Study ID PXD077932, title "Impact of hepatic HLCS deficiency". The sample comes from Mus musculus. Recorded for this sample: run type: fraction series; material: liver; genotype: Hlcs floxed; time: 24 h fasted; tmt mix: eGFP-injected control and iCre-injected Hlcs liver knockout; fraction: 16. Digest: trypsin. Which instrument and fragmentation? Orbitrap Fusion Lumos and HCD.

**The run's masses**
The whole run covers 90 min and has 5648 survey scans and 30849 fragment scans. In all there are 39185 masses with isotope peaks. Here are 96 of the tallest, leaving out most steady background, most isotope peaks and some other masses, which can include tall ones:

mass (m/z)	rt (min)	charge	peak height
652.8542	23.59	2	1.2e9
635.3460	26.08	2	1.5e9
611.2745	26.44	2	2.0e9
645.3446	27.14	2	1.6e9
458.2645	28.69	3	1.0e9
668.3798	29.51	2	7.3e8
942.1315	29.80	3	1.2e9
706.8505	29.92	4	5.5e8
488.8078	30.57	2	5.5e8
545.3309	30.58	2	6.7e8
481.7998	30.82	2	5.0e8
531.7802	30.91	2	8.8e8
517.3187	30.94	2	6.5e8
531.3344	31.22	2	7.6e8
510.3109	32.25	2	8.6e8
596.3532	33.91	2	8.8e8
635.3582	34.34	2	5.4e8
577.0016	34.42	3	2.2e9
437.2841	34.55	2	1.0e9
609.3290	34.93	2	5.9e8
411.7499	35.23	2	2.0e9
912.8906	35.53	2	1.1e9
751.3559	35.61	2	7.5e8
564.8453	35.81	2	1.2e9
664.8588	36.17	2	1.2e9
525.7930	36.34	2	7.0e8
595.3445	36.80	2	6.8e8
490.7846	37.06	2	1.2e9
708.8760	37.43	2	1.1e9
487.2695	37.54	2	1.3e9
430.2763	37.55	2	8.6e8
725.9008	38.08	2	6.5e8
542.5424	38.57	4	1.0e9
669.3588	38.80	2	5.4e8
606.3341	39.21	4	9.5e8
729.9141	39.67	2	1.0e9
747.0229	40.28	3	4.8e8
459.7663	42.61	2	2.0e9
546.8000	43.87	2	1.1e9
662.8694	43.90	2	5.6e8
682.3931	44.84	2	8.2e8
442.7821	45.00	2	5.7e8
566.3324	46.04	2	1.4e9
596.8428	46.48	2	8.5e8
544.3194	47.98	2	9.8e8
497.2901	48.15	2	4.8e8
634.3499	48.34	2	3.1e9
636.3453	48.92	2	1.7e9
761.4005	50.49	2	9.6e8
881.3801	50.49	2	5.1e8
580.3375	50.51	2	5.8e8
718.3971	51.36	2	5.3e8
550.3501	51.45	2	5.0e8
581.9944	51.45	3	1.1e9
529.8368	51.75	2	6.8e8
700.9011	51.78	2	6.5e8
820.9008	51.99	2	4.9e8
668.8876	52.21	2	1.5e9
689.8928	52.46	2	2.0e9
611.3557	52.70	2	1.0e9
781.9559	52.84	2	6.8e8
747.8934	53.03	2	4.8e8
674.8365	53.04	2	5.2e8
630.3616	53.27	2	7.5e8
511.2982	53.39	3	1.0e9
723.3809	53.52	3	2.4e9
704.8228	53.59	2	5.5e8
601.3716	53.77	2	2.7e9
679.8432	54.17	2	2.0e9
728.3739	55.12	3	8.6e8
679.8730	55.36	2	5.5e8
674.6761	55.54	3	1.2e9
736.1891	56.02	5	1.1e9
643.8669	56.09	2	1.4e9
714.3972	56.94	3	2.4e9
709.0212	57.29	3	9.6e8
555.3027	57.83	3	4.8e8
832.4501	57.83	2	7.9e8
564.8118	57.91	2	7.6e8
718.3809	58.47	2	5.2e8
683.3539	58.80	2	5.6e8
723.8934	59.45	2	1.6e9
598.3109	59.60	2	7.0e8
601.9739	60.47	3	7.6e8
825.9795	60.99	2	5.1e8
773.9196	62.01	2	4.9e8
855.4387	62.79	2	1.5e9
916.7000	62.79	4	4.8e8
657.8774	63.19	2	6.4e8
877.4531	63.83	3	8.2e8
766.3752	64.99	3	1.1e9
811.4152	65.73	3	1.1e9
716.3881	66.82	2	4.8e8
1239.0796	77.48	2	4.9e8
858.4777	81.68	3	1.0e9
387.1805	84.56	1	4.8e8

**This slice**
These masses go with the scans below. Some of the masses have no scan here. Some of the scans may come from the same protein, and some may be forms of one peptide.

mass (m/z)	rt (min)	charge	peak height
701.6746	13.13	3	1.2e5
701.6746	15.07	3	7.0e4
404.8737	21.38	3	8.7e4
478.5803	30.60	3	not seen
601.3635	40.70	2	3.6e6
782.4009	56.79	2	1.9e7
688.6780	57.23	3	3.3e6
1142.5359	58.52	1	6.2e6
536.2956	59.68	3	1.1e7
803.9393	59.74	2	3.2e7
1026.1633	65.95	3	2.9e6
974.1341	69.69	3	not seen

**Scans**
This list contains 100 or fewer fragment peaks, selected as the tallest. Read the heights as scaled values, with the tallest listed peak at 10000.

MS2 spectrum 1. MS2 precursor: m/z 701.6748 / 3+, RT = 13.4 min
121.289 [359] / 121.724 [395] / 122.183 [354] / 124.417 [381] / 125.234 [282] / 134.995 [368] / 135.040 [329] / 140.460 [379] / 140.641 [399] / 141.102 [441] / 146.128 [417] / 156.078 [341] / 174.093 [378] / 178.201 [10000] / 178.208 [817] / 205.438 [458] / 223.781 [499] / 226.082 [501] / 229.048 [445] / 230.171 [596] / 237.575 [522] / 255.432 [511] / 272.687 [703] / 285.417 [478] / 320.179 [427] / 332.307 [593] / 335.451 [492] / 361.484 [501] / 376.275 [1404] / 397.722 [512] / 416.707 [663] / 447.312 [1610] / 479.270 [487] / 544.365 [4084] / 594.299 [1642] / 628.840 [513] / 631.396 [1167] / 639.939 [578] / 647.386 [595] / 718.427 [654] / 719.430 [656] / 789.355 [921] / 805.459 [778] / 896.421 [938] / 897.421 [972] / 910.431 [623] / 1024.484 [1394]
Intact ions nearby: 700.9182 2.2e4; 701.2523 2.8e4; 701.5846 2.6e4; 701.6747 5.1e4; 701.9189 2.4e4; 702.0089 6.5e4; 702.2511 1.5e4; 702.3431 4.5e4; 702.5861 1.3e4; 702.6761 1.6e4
Suggested sequence: RPPQDGSSAQNC[Carbamidomethyl]SSSPAK[TMT6plex] - firm, 99%
From: Sodium- and chloride-dependent betaine transporter (Slc6a12, P31651)
Fragment ions:
376.275: y1
447.312: y2
544.365: y3
272.687: y3(2+)
631.396: y4
718.427: y5
805.459: y6
479.270: b4
594.299: b5
896.421: b9
1024.484: b10
230.171: intact tag
897.421: b9 M+1

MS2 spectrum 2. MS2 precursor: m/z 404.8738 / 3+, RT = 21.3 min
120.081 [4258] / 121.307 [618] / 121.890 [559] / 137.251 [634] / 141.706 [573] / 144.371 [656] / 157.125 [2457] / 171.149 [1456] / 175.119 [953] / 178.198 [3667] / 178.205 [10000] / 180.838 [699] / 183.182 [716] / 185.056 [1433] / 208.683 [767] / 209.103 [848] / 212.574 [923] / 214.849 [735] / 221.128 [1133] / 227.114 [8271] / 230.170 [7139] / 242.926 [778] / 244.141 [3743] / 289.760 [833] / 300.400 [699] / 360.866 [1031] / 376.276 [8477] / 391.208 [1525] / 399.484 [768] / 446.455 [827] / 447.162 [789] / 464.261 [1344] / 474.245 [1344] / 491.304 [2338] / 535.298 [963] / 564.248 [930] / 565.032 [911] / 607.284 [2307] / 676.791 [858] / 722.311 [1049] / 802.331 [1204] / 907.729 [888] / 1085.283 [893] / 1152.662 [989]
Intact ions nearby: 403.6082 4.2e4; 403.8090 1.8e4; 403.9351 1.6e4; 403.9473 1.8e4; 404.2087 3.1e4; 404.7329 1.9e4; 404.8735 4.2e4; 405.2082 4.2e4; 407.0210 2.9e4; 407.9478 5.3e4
Suggested sequence: SRFTDDDK[TMT6plex] - firm, 99%
From: Rho GDP-dissociation inhibitor 1 (Arhgdia, Q99PT1)
Fragment ions:
376.276: y1
491.304: y2
244.141: b2
391.208: b3
607.284: b5
722.311: b6
227.114: b2-17
474.245: b4-18
120.081: immonium F
230.170: intact tag

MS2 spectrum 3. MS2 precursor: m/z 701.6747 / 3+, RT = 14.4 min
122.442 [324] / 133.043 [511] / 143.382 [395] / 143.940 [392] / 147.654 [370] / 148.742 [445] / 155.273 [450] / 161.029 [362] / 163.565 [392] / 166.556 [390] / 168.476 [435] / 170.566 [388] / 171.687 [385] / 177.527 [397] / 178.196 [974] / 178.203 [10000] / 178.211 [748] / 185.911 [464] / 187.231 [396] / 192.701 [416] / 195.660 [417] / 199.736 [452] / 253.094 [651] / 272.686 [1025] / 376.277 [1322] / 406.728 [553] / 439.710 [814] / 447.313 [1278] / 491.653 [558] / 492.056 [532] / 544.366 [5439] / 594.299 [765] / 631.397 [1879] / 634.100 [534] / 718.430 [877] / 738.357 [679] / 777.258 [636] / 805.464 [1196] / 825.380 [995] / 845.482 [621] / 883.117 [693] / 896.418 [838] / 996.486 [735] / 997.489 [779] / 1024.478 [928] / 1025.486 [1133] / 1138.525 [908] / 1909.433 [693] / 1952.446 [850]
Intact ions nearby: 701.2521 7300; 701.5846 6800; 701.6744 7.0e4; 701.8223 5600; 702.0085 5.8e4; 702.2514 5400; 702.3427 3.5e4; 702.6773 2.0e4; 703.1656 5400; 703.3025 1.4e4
The same precursor as scan 1. Recurring here: scan 1's b10, y1, y2, y3, y3(2+), y4, y5 and y6.
Suggested sequence: RPPQDGSSAQNC[Carbamidomethyl]SSSPAK[TMT6plex] - firm, 99%
From: Sodium- and chloride-dependent betaine transporter (Slc6a12, P31651)
Fragment ions:
376.277: y1
447.313: y2
544.366: y3
272.686: y3(2+)
631.397: y4
718.430: y5
805.464: y6
594.299: b5
738.357: b7
825.380: b8
896.418: b9
1024.478: b10
1138.525: b11
439.710: b9-18(2+)
996.486: a10
133.043: immonium C(cam)
997.489: a10 M+1
1025.486: b10 M+1

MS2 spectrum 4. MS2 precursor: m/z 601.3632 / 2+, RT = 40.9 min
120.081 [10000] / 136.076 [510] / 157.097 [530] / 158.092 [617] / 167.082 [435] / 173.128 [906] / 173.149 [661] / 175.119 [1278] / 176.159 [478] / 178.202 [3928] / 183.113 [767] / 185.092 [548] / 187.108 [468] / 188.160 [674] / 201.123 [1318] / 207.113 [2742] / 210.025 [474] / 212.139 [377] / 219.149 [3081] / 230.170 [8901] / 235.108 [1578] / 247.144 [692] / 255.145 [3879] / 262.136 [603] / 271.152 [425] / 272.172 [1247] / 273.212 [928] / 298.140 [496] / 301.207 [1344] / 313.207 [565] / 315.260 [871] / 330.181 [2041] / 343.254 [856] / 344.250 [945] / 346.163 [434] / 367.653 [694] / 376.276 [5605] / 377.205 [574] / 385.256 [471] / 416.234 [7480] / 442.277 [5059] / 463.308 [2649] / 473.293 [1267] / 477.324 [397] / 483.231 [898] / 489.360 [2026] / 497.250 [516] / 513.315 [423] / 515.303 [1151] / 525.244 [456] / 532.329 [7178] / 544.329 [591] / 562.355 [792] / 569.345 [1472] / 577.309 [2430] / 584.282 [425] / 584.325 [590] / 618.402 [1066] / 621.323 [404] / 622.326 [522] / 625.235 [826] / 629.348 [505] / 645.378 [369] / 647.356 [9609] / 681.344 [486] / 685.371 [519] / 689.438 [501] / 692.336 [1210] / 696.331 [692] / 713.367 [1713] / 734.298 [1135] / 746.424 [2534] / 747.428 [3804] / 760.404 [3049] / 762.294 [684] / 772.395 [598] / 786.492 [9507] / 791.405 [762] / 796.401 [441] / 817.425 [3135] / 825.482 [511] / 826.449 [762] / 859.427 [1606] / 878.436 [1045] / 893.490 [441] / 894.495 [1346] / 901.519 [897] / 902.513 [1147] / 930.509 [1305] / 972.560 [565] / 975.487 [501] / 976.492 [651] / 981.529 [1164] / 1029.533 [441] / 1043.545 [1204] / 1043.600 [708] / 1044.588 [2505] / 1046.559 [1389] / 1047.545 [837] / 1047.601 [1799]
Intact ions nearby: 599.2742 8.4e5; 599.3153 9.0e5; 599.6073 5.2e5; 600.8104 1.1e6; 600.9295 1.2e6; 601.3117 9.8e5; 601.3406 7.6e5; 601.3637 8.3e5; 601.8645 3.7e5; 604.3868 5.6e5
Suggested sequence: [TMT6plex]-ADPAELK[TMT6plex] - firm, 99%
From: Electrogenic aspartate/glutamate antiporter SLC25A13, mitochondrial (Slc25a13, Q9QXX4)
Fragment ions:
376.276: y1
489.360: y2
618.402: y3
689.438: y4
786.492: y5
901.519: y6
301.207: b1
416.234: b2
584.325: b4
713.367: b5
826.449: b6
273.212: a1
685.371: a5
230.170: intact tag
Probably co-isolated: [TMT6plex]-LSNTDGLPR (2+, m/z 601.34): y1 175.119, y2 272.172, y3 385.256, y4 442.277, b3 544.329, b4 645.378, b5 760.404, y7 772.395, b6 817.425, y8 859.427, b7 930.509

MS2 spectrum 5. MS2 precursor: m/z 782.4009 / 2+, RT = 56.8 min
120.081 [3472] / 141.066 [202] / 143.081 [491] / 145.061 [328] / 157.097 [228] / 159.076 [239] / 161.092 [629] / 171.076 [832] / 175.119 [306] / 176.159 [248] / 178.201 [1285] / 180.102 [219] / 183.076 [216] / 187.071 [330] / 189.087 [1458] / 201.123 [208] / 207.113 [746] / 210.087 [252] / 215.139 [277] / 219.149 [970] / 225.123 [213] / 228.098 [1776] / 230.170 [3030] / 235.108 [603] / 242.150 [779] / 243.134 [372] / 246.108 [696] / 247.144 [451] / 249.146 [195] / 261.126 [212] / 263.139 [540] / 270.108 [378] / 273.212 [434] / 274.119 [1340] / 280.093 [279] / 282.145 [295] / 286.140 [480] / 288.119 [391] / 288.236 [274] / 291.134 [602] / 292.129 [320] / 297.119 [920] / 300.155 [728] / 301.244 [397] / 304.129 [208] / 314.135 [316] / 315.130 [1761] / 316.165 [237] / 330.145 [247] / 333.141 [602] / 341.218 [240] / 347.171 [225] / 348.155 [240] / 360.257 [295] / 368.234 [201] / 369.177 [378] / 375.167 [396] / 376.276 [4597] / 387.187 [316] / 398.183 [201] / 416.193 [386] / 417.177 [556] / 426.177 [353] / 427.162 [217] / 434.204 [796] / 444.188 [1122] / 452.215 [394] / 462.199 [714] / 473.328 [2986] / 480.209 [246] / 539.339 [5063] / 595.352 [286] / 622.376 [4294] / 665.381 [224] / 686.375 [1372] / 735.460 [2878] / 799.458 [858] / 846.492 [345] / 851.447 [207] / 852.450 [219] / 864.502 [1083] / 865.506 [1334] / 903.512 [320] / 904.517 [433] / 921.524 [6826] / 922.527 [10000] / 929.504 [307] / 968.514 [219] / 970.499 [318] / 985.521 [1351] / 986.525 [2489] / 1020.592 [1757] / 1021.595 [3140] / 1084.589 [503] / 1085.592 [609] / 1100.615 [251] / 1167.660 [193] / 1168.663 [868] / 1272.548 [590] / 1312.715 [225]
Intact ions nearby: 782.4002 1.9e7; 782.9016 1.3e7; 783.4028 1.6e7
Suggested sequence: STGSFVGELM[Oxidation]YK[TMT6plex] - firm, 99%
From: Electrogenic aspartate/glutamate antiporter SLC25A13, mitochondrial (Slc25a13, Q9QXX4)
Fragment ions:
376.276: y1
539.339: y2
686.375: y3
799.458: y4
985.521: y6
1084.589: y7
189.087: b2
246.108: b3
333.141: b4
480.209: b5
622.376: y3-64
735.460: y4-64
864.502: y5-64
921.524: y6-64
1020.592: y7-64
1167.660: y8-64
171.076: b2-18
228.098: b3-18
315.130: b4-18
462.199: b5-18
161.092: a2
452.215: a5
274.119: int(GSF-18)
282.145: int(GEL-18)
286.140: int(VGE)
292.129: int(GSF)
300.155: int(GEL)
120.081: immonium F
230.170: intact tag
1085.592: y7 M+1

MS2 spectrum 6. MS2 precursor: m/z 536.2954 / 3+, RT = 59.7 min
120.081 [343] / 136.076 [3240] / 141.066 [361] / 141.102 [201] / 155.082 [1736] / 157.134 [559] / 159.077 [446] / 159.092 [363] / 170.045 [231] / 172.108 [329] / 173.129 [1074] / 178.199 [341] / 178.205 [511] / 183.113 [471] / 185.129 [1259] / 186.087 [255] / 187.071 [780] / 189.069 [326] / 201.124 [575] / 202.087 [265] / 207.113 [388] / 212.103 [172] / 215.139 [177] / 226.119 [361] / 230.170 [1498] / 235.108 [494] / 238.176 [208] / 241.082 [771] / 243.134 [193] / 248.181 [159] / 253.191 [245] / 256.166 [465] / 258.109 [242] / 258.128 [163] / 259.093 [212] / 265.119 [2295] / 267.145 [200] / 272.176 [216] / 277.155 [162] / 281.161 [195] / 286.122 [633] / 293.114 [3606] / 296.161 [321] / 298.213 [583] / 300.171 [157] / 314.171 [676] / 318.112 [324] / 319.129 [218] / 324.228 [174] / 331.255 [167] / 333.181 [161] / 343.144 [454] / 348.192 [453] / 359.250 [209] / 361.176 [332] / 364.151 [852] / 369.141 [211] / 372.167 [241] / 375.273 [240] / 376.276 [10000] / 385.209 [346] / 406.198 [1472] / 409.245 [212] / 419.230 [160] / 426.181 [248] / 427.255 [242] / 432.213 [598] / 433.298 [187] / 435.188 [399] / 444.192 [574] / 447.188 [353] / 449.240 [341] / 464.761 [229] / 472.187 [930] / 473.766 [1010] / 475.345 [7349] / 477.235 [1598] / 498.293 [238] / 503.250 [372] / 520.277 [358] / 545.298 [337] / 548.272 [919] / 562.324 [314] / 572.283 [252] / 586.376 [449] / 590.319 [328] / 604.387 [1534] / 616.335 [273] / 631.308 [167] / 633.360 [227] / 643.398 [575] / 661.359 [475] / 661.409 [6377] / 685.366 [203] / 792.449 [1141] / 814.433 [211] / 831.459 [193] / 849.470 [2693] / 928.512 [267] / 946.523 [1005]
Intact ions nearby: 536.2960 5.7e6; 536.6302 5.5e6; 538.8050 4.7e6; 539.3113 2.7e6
Suggested sequence: YEIALAPGMGEVK[TMT6plex] - firm, 99%
From: Sterol 26-hydroxylase, mitochondrial (Cyp27a1, Q9DBG1)
Fragment ions:
376.276: y1
475.345: y2
238.176: y2(2+)
604.387: y3
661.409: y4
792.449: y5
849.470: y6
946.523: y7
473.766: y7(2+)
293.114: b2
406.198: b3
477.235: b4
590.319: b5
661.359: b6
359.250: y1-17
586.376: y3-18
643.398: y4-18
831.459: y6-18
928.512: y7-18
464.761: y7-18(2+)
265.119: a2
449.240: a4
562.324: a5
633.360: a6
155.082: int(PG)
157.134: int(IA-28)
159.077: int(GE-28)
185.129: int(IA)
187.071: int(GE)
189.069: int(GM)
215.139: int(EI-28)
226.119: int(APG)
243.134: int(EI)
256.166: int(ALA)
286.122: int(PGM)
296.161: int(EIA-18)
298.213: int(IAL)
314.171: int(EIA)
318.112: int(MGE)
343.144: int(PGMG)
427.255: int(EIAL)
472.187: int(PGMGE)
136.076: immonium Y
230.170: intact tag

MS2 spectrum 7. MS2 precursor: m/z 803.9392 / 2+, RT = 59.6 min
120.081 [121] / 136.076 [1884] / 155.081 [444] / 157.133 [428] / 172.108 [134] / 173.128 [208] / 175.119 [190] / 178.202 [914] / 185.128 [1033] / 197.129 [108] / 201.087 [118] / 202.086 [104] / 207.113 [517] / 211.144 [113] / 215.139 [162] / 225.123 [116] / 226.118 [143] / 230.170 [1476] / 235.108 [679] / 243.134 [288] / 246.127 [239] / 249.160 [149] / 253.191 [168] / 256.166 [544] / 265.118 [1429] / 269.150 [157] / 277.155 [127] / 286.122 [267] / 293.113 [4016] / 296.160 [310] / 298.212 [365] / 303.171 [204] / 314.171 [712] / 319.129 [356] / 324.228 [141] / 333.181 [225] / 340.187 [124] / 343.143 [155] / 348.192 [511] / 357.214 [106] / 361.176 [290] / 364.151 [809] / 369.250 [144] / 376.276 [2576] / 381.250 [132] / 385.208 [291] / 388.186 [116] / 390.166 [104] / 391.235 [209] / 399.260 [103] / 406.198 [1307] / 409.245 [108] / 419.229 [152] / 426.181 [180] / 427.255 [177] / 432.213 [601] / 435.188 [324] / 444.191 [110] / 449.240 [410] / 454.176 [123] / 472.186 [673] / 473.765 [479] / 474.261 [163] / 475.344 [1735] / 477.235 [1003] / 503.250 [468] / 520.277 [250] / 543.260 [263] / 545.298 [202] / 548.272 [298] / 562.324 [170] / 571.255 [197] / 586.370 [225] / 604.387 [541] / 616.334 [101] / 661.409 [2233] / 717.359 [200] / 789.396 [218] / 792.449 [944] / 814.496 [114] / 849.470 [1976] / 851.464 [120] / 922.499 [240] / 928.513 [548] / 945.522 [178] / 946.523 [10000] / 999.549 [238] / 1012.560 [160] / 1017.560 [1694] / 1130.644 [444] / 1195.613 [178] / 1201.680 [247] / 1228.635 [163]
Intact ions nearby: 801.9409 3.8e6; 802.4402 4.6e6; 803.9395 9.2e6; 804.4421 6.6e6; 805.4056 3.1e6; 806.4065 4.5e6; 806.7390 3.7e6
Same neutral mass as scan 6, in a different charge state and at about the same time. The peaks in common include that scan's y1, y2, y3, y4, y5, y6, y7 and y7(2+).
Suggested sequence: YEIALAPGMGEVK[TMT6plex] - firm, 99%
From: Sterol 26-hydroxylase, mitochondrial (Cyp27a1, Q9DBG1)
Fragment ions:
376.276: y1
475.344: y2
604.387: y3
661.409: y4
792.449: y5
849.470: y6
946.523: y7
473.765: y7(2+)
1017.560: y8
1130.644: y9
1201.680: y10
293.113: b2
406.198: b3
477.235: b4
586.370: y3-18
928.513: y7-18
999.549: y8-18
388.186: b3-18
265.118: a2
449.240: a4
155.081: int(PG)
157.133: int(IA-28)
185.128: int(IA)
215.139: int(EI-28)
225.123: int(EI-18)
226.118: int(APG)
243.134: int(EI)
256.166: int(ALA)
286.122: int(PGM)
296.160: int(EIA-18)
298.212: int(IAL)
314.171: int(EIA)
343.143: int(PGMG)
369.250: int(IALA)
427.255: int(EIAL)
472.186: int(PGMGE)
571.255: int(PGMGEV)
136.076: immonium Y
230.170: intact tag

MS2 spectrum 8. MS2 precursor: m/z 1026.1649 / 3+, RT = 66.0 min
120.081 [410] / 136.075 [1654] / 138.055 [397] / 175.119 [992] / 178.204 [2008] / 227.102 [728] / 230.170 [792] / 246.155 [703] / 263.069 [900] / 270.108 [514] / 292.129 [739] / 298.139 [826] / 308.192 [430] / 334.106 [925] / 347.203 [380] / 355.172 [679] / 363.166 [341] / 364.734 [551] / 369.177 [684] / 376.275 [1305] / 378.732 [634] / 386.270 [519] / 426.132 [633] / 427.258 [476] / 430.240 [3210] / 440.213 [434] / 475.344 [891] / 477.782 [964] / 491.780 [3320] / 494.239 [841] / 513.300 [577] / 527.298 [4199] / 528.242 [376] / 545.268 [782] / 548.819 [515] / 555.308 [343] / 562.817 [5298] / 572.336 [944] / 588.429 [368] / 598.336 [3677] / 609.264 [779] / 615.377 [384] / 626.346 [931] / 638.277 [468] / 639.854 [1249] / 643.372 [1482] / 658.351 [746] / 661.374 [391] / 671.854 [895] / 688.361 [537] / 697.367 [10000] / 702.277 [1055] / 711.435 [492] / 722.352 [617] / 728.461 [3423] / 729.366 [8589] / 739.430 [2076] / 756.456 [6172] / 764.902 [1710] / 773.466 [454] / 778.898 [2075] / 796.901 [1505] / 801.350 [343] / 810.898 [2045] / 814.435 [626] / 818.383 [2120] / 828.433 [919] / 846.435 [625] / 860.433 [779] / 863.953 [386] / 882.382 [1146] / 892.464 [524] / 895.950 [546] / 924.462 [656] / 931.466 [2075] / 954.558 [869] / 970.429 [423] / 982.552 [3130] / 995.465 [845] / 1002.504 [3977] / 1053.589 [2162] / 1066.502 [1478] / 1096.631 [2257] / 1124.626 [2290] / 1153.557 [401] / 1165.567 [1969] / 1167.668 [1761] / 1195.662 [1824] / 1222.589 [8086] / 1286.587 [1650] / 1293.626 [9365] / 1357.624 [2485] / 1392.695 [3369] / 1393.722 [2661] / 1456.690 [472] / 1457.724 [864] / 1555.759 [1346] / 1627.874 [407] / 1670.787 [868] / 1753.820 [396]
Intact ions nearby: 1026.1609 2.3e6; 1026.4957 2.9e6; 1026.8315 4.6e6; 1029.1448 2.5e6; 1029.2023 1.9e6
Suggested sequence: [TMT6plex]-RGEAIPEAAAM[Oxidation]DYVAGYALC[Carbamidomethyl]LDM[Oxidation]TAR - firm, 99%
From: Oxaloacetate tautomerase FAHD1, mitochondrial (Fahd1, Q8R0F8)
Fragment ions:
175.119: y1
246.155: y2
347.203: y3
494.239: y4
609.264: y5
722.352: y6
882.382: y7
995.465: y8
1066.502: y9
1286.587: y11
1357.624: y12
1456.690: y13
386.270: b1
572.336: b3
643.372: b4
756.456: b5
378.732: b5(2+)
427.258: b6(2+)
982.552: b7
491.780: b7(2+)
1053.589: b8
527.298: b8(2+)
1124.626: b9
562.817: b9(2+)
1195.662: b10
598.336: b10(2+)
671.854: b11(2+)
1457.724: b12
729.366: b12(2+)
810.898: b13(2+)
860.433: b14(2+)
895.950: b15(2+)
924.462: b16(2+)
430.240: y4-64
545.268: y5-64
658.351: y6-64
818.383: y7-64
931.466: y8-64
1002.504: y9-64
1165.567: y10-64
1222.589: y11-64
1293.626: y12-64
1392.695: y13-64
1555.759: y14-64
1670.787: y15-64
555.308: b3-17
626.346: b4-17
739.430: b5-17
1393.722: b12-64
615.377: a4
728.461: a5
954.558: a7
1096.631: a9
1167.668: a10
227.102: int(PE)
263.069: int(M[Oxidation]D)
292.129: int(AGY)
298.139: int(PEA)
334.106: int(AM[Oxidation]D)
363.166: int(AGYA)
369.177: int(PEAA)
426.132: int(M[Oxidation]DY)
440.213: int(PEAAA)
136.075: immonium Y
230.170: intact tag

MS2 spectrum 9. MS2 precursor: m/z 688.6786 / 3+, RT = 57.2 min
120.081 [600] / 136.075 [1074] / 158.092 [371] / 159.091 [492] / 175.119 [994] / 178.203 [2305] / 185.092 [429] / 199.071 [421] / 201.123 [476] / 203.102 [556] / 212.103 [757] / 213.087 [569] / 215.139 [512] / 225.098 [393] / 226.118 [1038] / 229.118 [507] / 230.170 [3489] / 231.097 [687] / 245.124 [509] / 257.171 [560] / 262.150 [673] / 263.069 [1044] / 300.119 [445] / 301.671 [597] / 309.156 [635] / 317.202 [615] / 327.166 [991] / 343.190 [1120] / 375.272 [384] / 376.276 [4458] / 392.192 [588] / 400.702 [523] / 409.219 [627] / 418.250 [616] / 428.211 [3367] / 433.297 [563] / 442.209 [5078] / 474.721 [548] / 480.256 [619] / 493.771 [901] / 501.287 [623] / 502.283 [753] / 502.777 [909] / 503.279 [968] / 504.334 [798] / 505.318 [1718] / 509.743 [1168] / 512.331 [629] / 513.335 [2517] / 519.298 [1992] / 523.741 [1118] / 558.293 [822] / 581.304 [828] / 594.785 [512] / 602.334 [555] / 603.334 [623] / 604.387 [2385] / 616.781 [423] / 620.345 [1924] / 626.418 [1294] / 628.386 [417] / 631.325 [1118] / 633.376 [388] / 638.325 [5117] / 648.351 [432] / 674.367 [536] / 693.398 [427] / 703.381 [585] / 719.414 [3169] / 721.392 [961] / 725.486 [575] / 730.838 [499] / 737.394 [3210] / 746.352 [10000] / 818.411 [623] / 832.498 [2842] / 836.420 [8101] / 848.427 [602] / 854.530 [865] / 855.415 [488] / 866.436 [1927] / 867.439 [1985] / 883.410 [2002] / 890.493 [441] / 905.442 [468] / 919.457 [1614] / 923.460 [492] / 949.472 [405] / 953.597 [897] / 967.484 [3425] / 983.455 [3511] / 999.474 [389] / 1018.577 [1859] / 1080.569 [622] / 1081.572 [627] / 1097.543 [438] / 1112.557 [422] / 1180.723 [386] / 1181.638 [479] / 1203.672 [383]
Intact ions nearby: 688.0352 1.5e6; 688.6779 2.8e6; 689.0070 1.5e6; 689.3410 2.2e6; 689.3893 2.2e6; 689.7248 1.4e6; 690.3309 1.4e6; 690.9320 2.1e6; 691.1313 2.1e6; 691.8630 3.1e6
Suggested sequence: [TMT6plex]-STTTTDM[Oxidation]ITEVGTAFSR selected as M+1 - firm, 99%
From: ATP-dependent (S)-NAD(P)H-hydrate dehydratase (Naxd, Q9CZ42)
Fragment ions:
175.119: y1
262.150: y2
409.219: y3
480.256: y4
581.304: y5
638.325: y6
737.394: y7
866.436: y8
967.484: y9
1080.569: y10
317.202: b1
418.250: b2
519.298: b3
620.345: b4
721.392: b5
836.420: b6
983.455: b7
158.092: y1-17
245.124: y2-17
392.192: y3-17
848.427: y8-18
949.472: y9-18
501.287: b3-18
602.334: b4-18
703.381: b5-18
818.411: b6-18
919.457: b7-64
693.398: a5
120.081: immonium F
230.170: intact tag
603.334: b4-18 M+1
867.439: y8 M+1
1081.572: y10 M+1

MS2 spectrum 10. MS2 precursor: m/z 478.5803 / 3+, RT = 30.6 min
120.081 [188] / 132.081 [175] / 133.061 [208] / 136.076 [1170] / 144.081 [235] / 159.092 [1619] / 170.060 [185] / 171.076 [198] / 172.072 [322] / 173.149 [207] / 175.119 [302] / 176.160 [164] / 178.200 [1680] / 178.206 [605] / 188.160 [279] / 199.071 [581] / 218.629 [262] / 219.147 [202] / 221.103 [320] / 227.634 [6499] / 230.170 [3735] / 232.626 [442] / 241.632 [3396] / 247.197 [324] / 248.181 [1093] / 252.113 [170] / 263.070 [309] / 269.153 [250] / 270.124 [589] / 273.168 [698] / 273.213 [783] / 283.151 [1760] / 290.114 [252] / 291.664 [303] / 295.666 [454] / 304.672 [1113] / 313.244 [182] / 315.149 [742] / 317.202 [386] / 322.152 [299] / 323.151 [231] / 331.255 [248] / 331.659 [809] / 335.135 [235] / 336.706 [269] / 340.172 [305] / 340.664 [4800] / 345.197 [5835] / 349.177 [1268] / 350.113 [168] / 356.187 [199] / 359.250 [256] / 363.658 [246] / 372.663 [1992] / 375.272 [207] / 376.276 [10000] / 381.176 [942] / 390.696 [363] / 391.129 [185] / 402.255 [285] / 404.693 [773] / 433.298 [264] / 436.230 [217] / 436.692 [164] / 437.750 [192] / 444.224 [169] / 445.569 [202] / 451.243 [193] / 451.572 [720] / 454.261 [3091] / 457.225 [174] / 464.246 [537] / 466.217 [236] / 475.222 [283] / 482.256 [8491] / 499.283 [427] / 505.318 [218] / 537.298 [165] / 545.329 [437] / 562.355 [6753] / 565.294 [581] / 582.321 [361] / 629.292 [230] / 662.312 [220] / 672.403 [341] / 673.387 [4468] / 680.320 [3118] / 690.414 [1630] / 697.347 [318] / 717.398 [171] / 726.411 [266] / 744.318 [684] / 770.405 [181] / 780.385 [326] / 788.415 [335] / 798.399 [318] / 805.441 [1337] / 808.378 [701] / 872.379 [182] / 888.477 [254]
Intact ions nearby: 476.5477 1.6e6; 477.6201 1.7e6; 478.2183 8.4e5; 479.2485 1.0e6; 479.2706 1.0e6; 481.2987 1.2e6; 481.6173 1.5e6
Suggested sequence: [TMT6plex]-DHM[Oxidation]DQWK[TMT6plex] - firm, 99%
From: Sterol 26-hydroxylase, mitochondrial (Cyp27a1, Q9DBG1)
Fragment ions:
376.276: y1
562.355: y2
690.414: y3
805.441: y4
269.153: y4(3+)
345.197: b1
482.256: b2
241.632: b2(2+)
629.292: b3
315.149: b3(2+)
744.318: b4
372.663: b4(2+)
872.379: b5
436.692: b5(2+)
359.250: y1-17
545.329: y2-17
273.168: y2-17(2+)
672.403: y3-18
673.387: y3-17
788.415: y4-17
888.477: y5-64
464.246: b2-18
232.626: b2-18(2+)
565.294: b3-64
680.320: b4-64
363.658: b4-18(2+)
808.378: b5-64
317.202: a1
454.261: a2
263.070: int(M[Oxidation]D)
391.129: int(M[Oxidation]DQ)
159.092: immonium W
230.170: intact tag

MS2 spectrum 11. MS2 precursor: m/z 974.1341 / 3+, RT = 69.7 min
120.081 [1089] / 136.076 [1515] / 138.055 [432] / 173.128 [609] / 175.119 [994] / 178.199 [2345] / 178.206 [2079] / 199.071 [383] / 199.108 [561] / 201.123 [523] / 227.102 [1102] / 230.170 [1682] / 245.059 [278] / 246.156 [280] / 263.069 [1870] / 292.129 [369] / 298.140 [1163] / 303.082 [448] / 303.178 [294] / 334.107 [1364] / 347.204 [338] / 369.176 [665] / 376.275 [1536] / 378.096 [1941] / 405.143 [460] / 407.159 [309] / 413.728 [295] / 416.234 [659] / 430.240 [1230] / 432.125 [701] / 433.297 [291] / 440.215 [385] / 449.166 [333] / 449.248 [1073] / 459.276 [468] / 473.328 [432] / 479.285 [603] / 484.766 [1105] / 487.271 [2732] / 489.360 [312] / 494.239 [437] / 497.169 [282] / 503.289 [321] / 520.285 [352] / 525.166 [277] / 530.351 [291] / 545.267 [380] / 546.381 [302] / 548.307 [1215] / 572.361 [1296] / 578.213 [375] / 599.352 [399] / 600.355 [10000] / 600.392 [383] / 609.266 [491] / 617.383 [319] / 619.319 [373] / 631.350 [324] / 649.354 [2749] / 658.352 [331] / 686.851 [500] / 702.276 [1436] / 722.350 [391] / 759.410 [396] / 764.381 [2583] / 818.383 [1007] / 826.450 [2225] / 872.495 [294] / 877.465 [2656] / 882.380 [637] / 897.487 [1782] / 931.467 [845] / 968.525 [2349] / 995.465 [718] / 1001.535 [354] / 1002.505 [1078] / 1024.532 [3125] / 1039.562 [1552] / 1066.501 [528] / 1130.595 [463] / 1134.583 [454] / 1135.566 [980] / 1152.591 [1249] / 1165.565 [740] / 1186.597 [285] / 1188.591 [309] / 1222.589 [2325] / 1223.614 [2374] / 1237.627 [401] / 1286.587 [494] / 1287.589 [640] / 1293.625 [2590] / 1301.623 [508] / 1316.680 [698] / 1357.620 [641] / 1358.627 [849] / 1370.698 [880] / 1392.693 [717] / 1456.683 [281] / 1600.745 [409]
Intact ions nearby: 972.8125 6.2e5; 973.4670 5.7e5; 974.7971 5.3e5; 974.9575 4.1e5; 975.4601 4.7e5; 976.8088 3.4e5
Relative to scan 8, this peptide measures about 156.09 Da lighter. Shared peaks include scan 8's y5, y6, y7, y8, y9, y11, y12 and y13. Moved by the same mass: that scan's b3 to 416.234 (b2 here), b4 to 487.271 (b3 here), b5 to 600.355 (b4 here), b7 to 826.450 (b6 here), b8 to 897.487 (b7 here).
Suggested sequence: [TMT6plex]-GEAIPEAAAM[Oxidation]DYVAGYALC[Carbamidomethyl]LDM[Oxidation]TAR - firm, 99%
From: Oxaloacetate tautomerase FAHD1, mitochondrial (Fahd1, Q8R0F8)
Fragment ions:
175.119: y1
246.156: y2
347.204: y3
494.239: y4
609.266: y5
722.350: y6
882.380: y7
995.465: y8
1066.501: y9
1286.587: y11
1357.620: y12
1456.683: y13
416.234: b2
487.271: b3
600.355: b4
826.450: b6
897.487: b7
968.525: b8
1039.562: b9
1186.597: b10
1301.623: b11
430.240: y4-64
545.267: y5-64
658.352: y6-64
818.383: y7-64
931.467: y8-64
1002.505: y9-64
1165.565: y10-64
1222.589: y11-64
1293.625: y12-64
1392.693: y13-64
1237.627: b11-64
459.276: a3
572.361: a4
292.129: int(AGY)
298.140: int(PEA)
334.107: int(AM[Oxidation]D)
369.176: int(PEAA)
405.143: int(AAM[Oxidation]D)
440.215: int(PEAAA)
497.169: int(AM[Oxidation]DY)
136.076: immonium Y
230.170: intact tag
1287.589: y11 M+1
1358.627: y12 M+1

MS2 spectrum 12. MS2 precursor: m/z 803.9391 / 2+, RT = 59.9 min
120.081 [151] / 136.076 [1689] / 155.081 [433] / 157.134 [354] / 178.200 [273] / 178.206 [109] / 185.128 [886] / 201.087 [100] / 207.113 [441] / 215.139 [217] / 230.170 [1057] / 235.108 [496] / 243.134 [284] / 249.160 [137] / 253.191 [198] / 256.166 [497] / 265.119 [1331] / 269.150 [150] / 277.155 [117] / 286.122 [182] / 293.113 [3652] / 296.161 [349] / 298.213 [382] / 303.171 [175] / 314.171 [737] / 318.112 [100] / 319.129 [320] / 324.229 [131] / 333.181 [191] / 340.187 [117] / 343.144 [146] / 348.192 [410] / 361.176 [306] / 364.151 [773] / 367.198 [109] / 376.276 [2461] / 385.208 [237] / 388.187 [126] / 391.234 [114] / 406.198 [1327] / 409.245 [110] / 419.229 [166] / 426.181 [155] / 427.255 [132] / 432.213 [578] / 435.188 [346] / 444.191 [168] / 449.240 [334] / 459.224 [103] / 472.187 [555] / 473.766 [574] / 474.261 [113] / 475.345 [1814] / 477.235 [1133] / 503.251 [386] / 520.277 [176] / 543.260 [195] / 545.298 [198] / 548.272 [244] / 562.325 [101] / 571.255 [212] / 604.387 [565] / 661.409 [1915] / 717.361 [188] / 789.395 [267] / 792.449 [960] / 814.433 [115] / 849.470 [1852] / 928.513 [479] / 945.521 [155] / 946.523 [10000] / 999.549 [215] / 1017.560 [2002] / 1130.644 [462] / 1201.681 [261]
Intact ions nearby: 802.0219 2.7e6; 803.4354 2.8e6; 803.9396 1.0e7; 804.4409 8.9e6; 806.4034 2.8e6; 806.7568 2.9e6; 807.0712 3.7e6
Same precursor as scan 7 and at about the same time. The peaks in common include scan 7's y4, y5, y6, y7, y7(2+), y8, y9 and y10.
Suggested sequence: YEIALAPGMGEVK[TMT6plex] - firm, 99%
From: Sterol 26-hydroxylase, mitochondrial (Cyp27a1, Q9DBG1)
Fragment ions:
376.276: y1
475.345: y2
604.387: y3
661.409: y4
792.449: y5
849.470: y6
946.523: y7
473.766: y7(2+)
1017.560: y8
1130.644: y9
1201.681: y10
293.113: b2
406.198: b3
477.235: b4
928.513: y7-18
999.549: y8-18
388.187: b3-18
459.224: b4-18
265.119: a2
449.240: a4
155.081: int(PG)
157.134: int(IA-28)
185.128: int(IA)
215.139: int(EI-28)
243.134: int(EI)
256.166: int(ALA)
286.122: int(PGM)
296.161: int(EIA-18)
298.213: int(IAL)
314.171: int(EIA)
318.112: int(MGE)
343.144: int(PGMG)
427.255: int(EIAL)
472.187: int(PGMGE)
571.255: int(PGMGEV)
136.076: immonium Y
230.170: intact tag

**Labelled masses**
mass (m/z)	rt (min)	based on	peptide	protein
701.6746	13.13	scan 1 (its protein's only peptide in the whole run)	RPPQDGSSAQNC[Carbamidomethyl]SSSPAK[TMT6plex]	Slc6a12 (rests on one peptide)
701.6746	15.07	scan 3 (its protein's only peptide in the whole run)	RPPQDGSSAQNC[Carbamidomethyl]SSSPAK[TMT6plex]	Slc6a12 (rests on one peptide)
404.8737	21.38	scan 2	SRFTDDDK[TMT6plex]	Arhgdia
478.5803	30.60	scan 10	[TMT6plex]-DHM[Oxidation]DQWK[TMT6plex]	Cyp27a1
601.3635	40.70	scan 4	[TMT6plex]-ADPAELK[TMT6plex]	Slc25a13
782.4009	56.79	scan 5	STGSFVGELM[Oxidation]YK[TMT6plex]	Slc25a13
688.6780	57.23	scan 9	[TMT6plex]-STTTTDM[Oxidation]ITEVGTAFSR selected as M+1	Naxd
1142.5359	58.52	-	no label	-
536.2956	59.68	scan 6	YEIALAPGMGEVK[TMT6plex]	Cyp27a1
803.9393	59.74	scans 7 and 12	YEIALAPGMGEVK[TMT6plex]	Cyp27a1
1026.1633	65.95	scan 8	[TMT6plex]-RGEAIPEAAAM[Oxidation]DYVAGYALC[Carbamidomethyl]LDM[Oxidation]TAR	Fahd1
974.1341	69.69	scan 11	[TMT6plex]-GEAIPEAAAM[Oxidation]DYVAGYALC[Carbamidomethyl]LDM[Oxidation]TAR	Fahd1

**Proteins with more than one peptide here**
- Scans 4 and 5: 2 peptides of Electrogenic aspartate/glutamate antiporter SLC25A13, mitochondrial (Slc25a13, Q9QXX4). These scans cover residues 12-18 and 362-373 of its 676 residues.
- Scans 6, 7, 10 and 12: 2 peptides of Sterol 26-hydroxylase, mitochondrial (Cyp27a1, Q9DBG1). These scans cover residues 130-136 and 500-512 of its 533 residues.
- Scans 8 and 11: 2 peptides of Oxaloacetate tautomerase FAHD1, mitochondrial (Fahd1, Q8R0F8). These scans cover residues 78-103 of its 221 residues.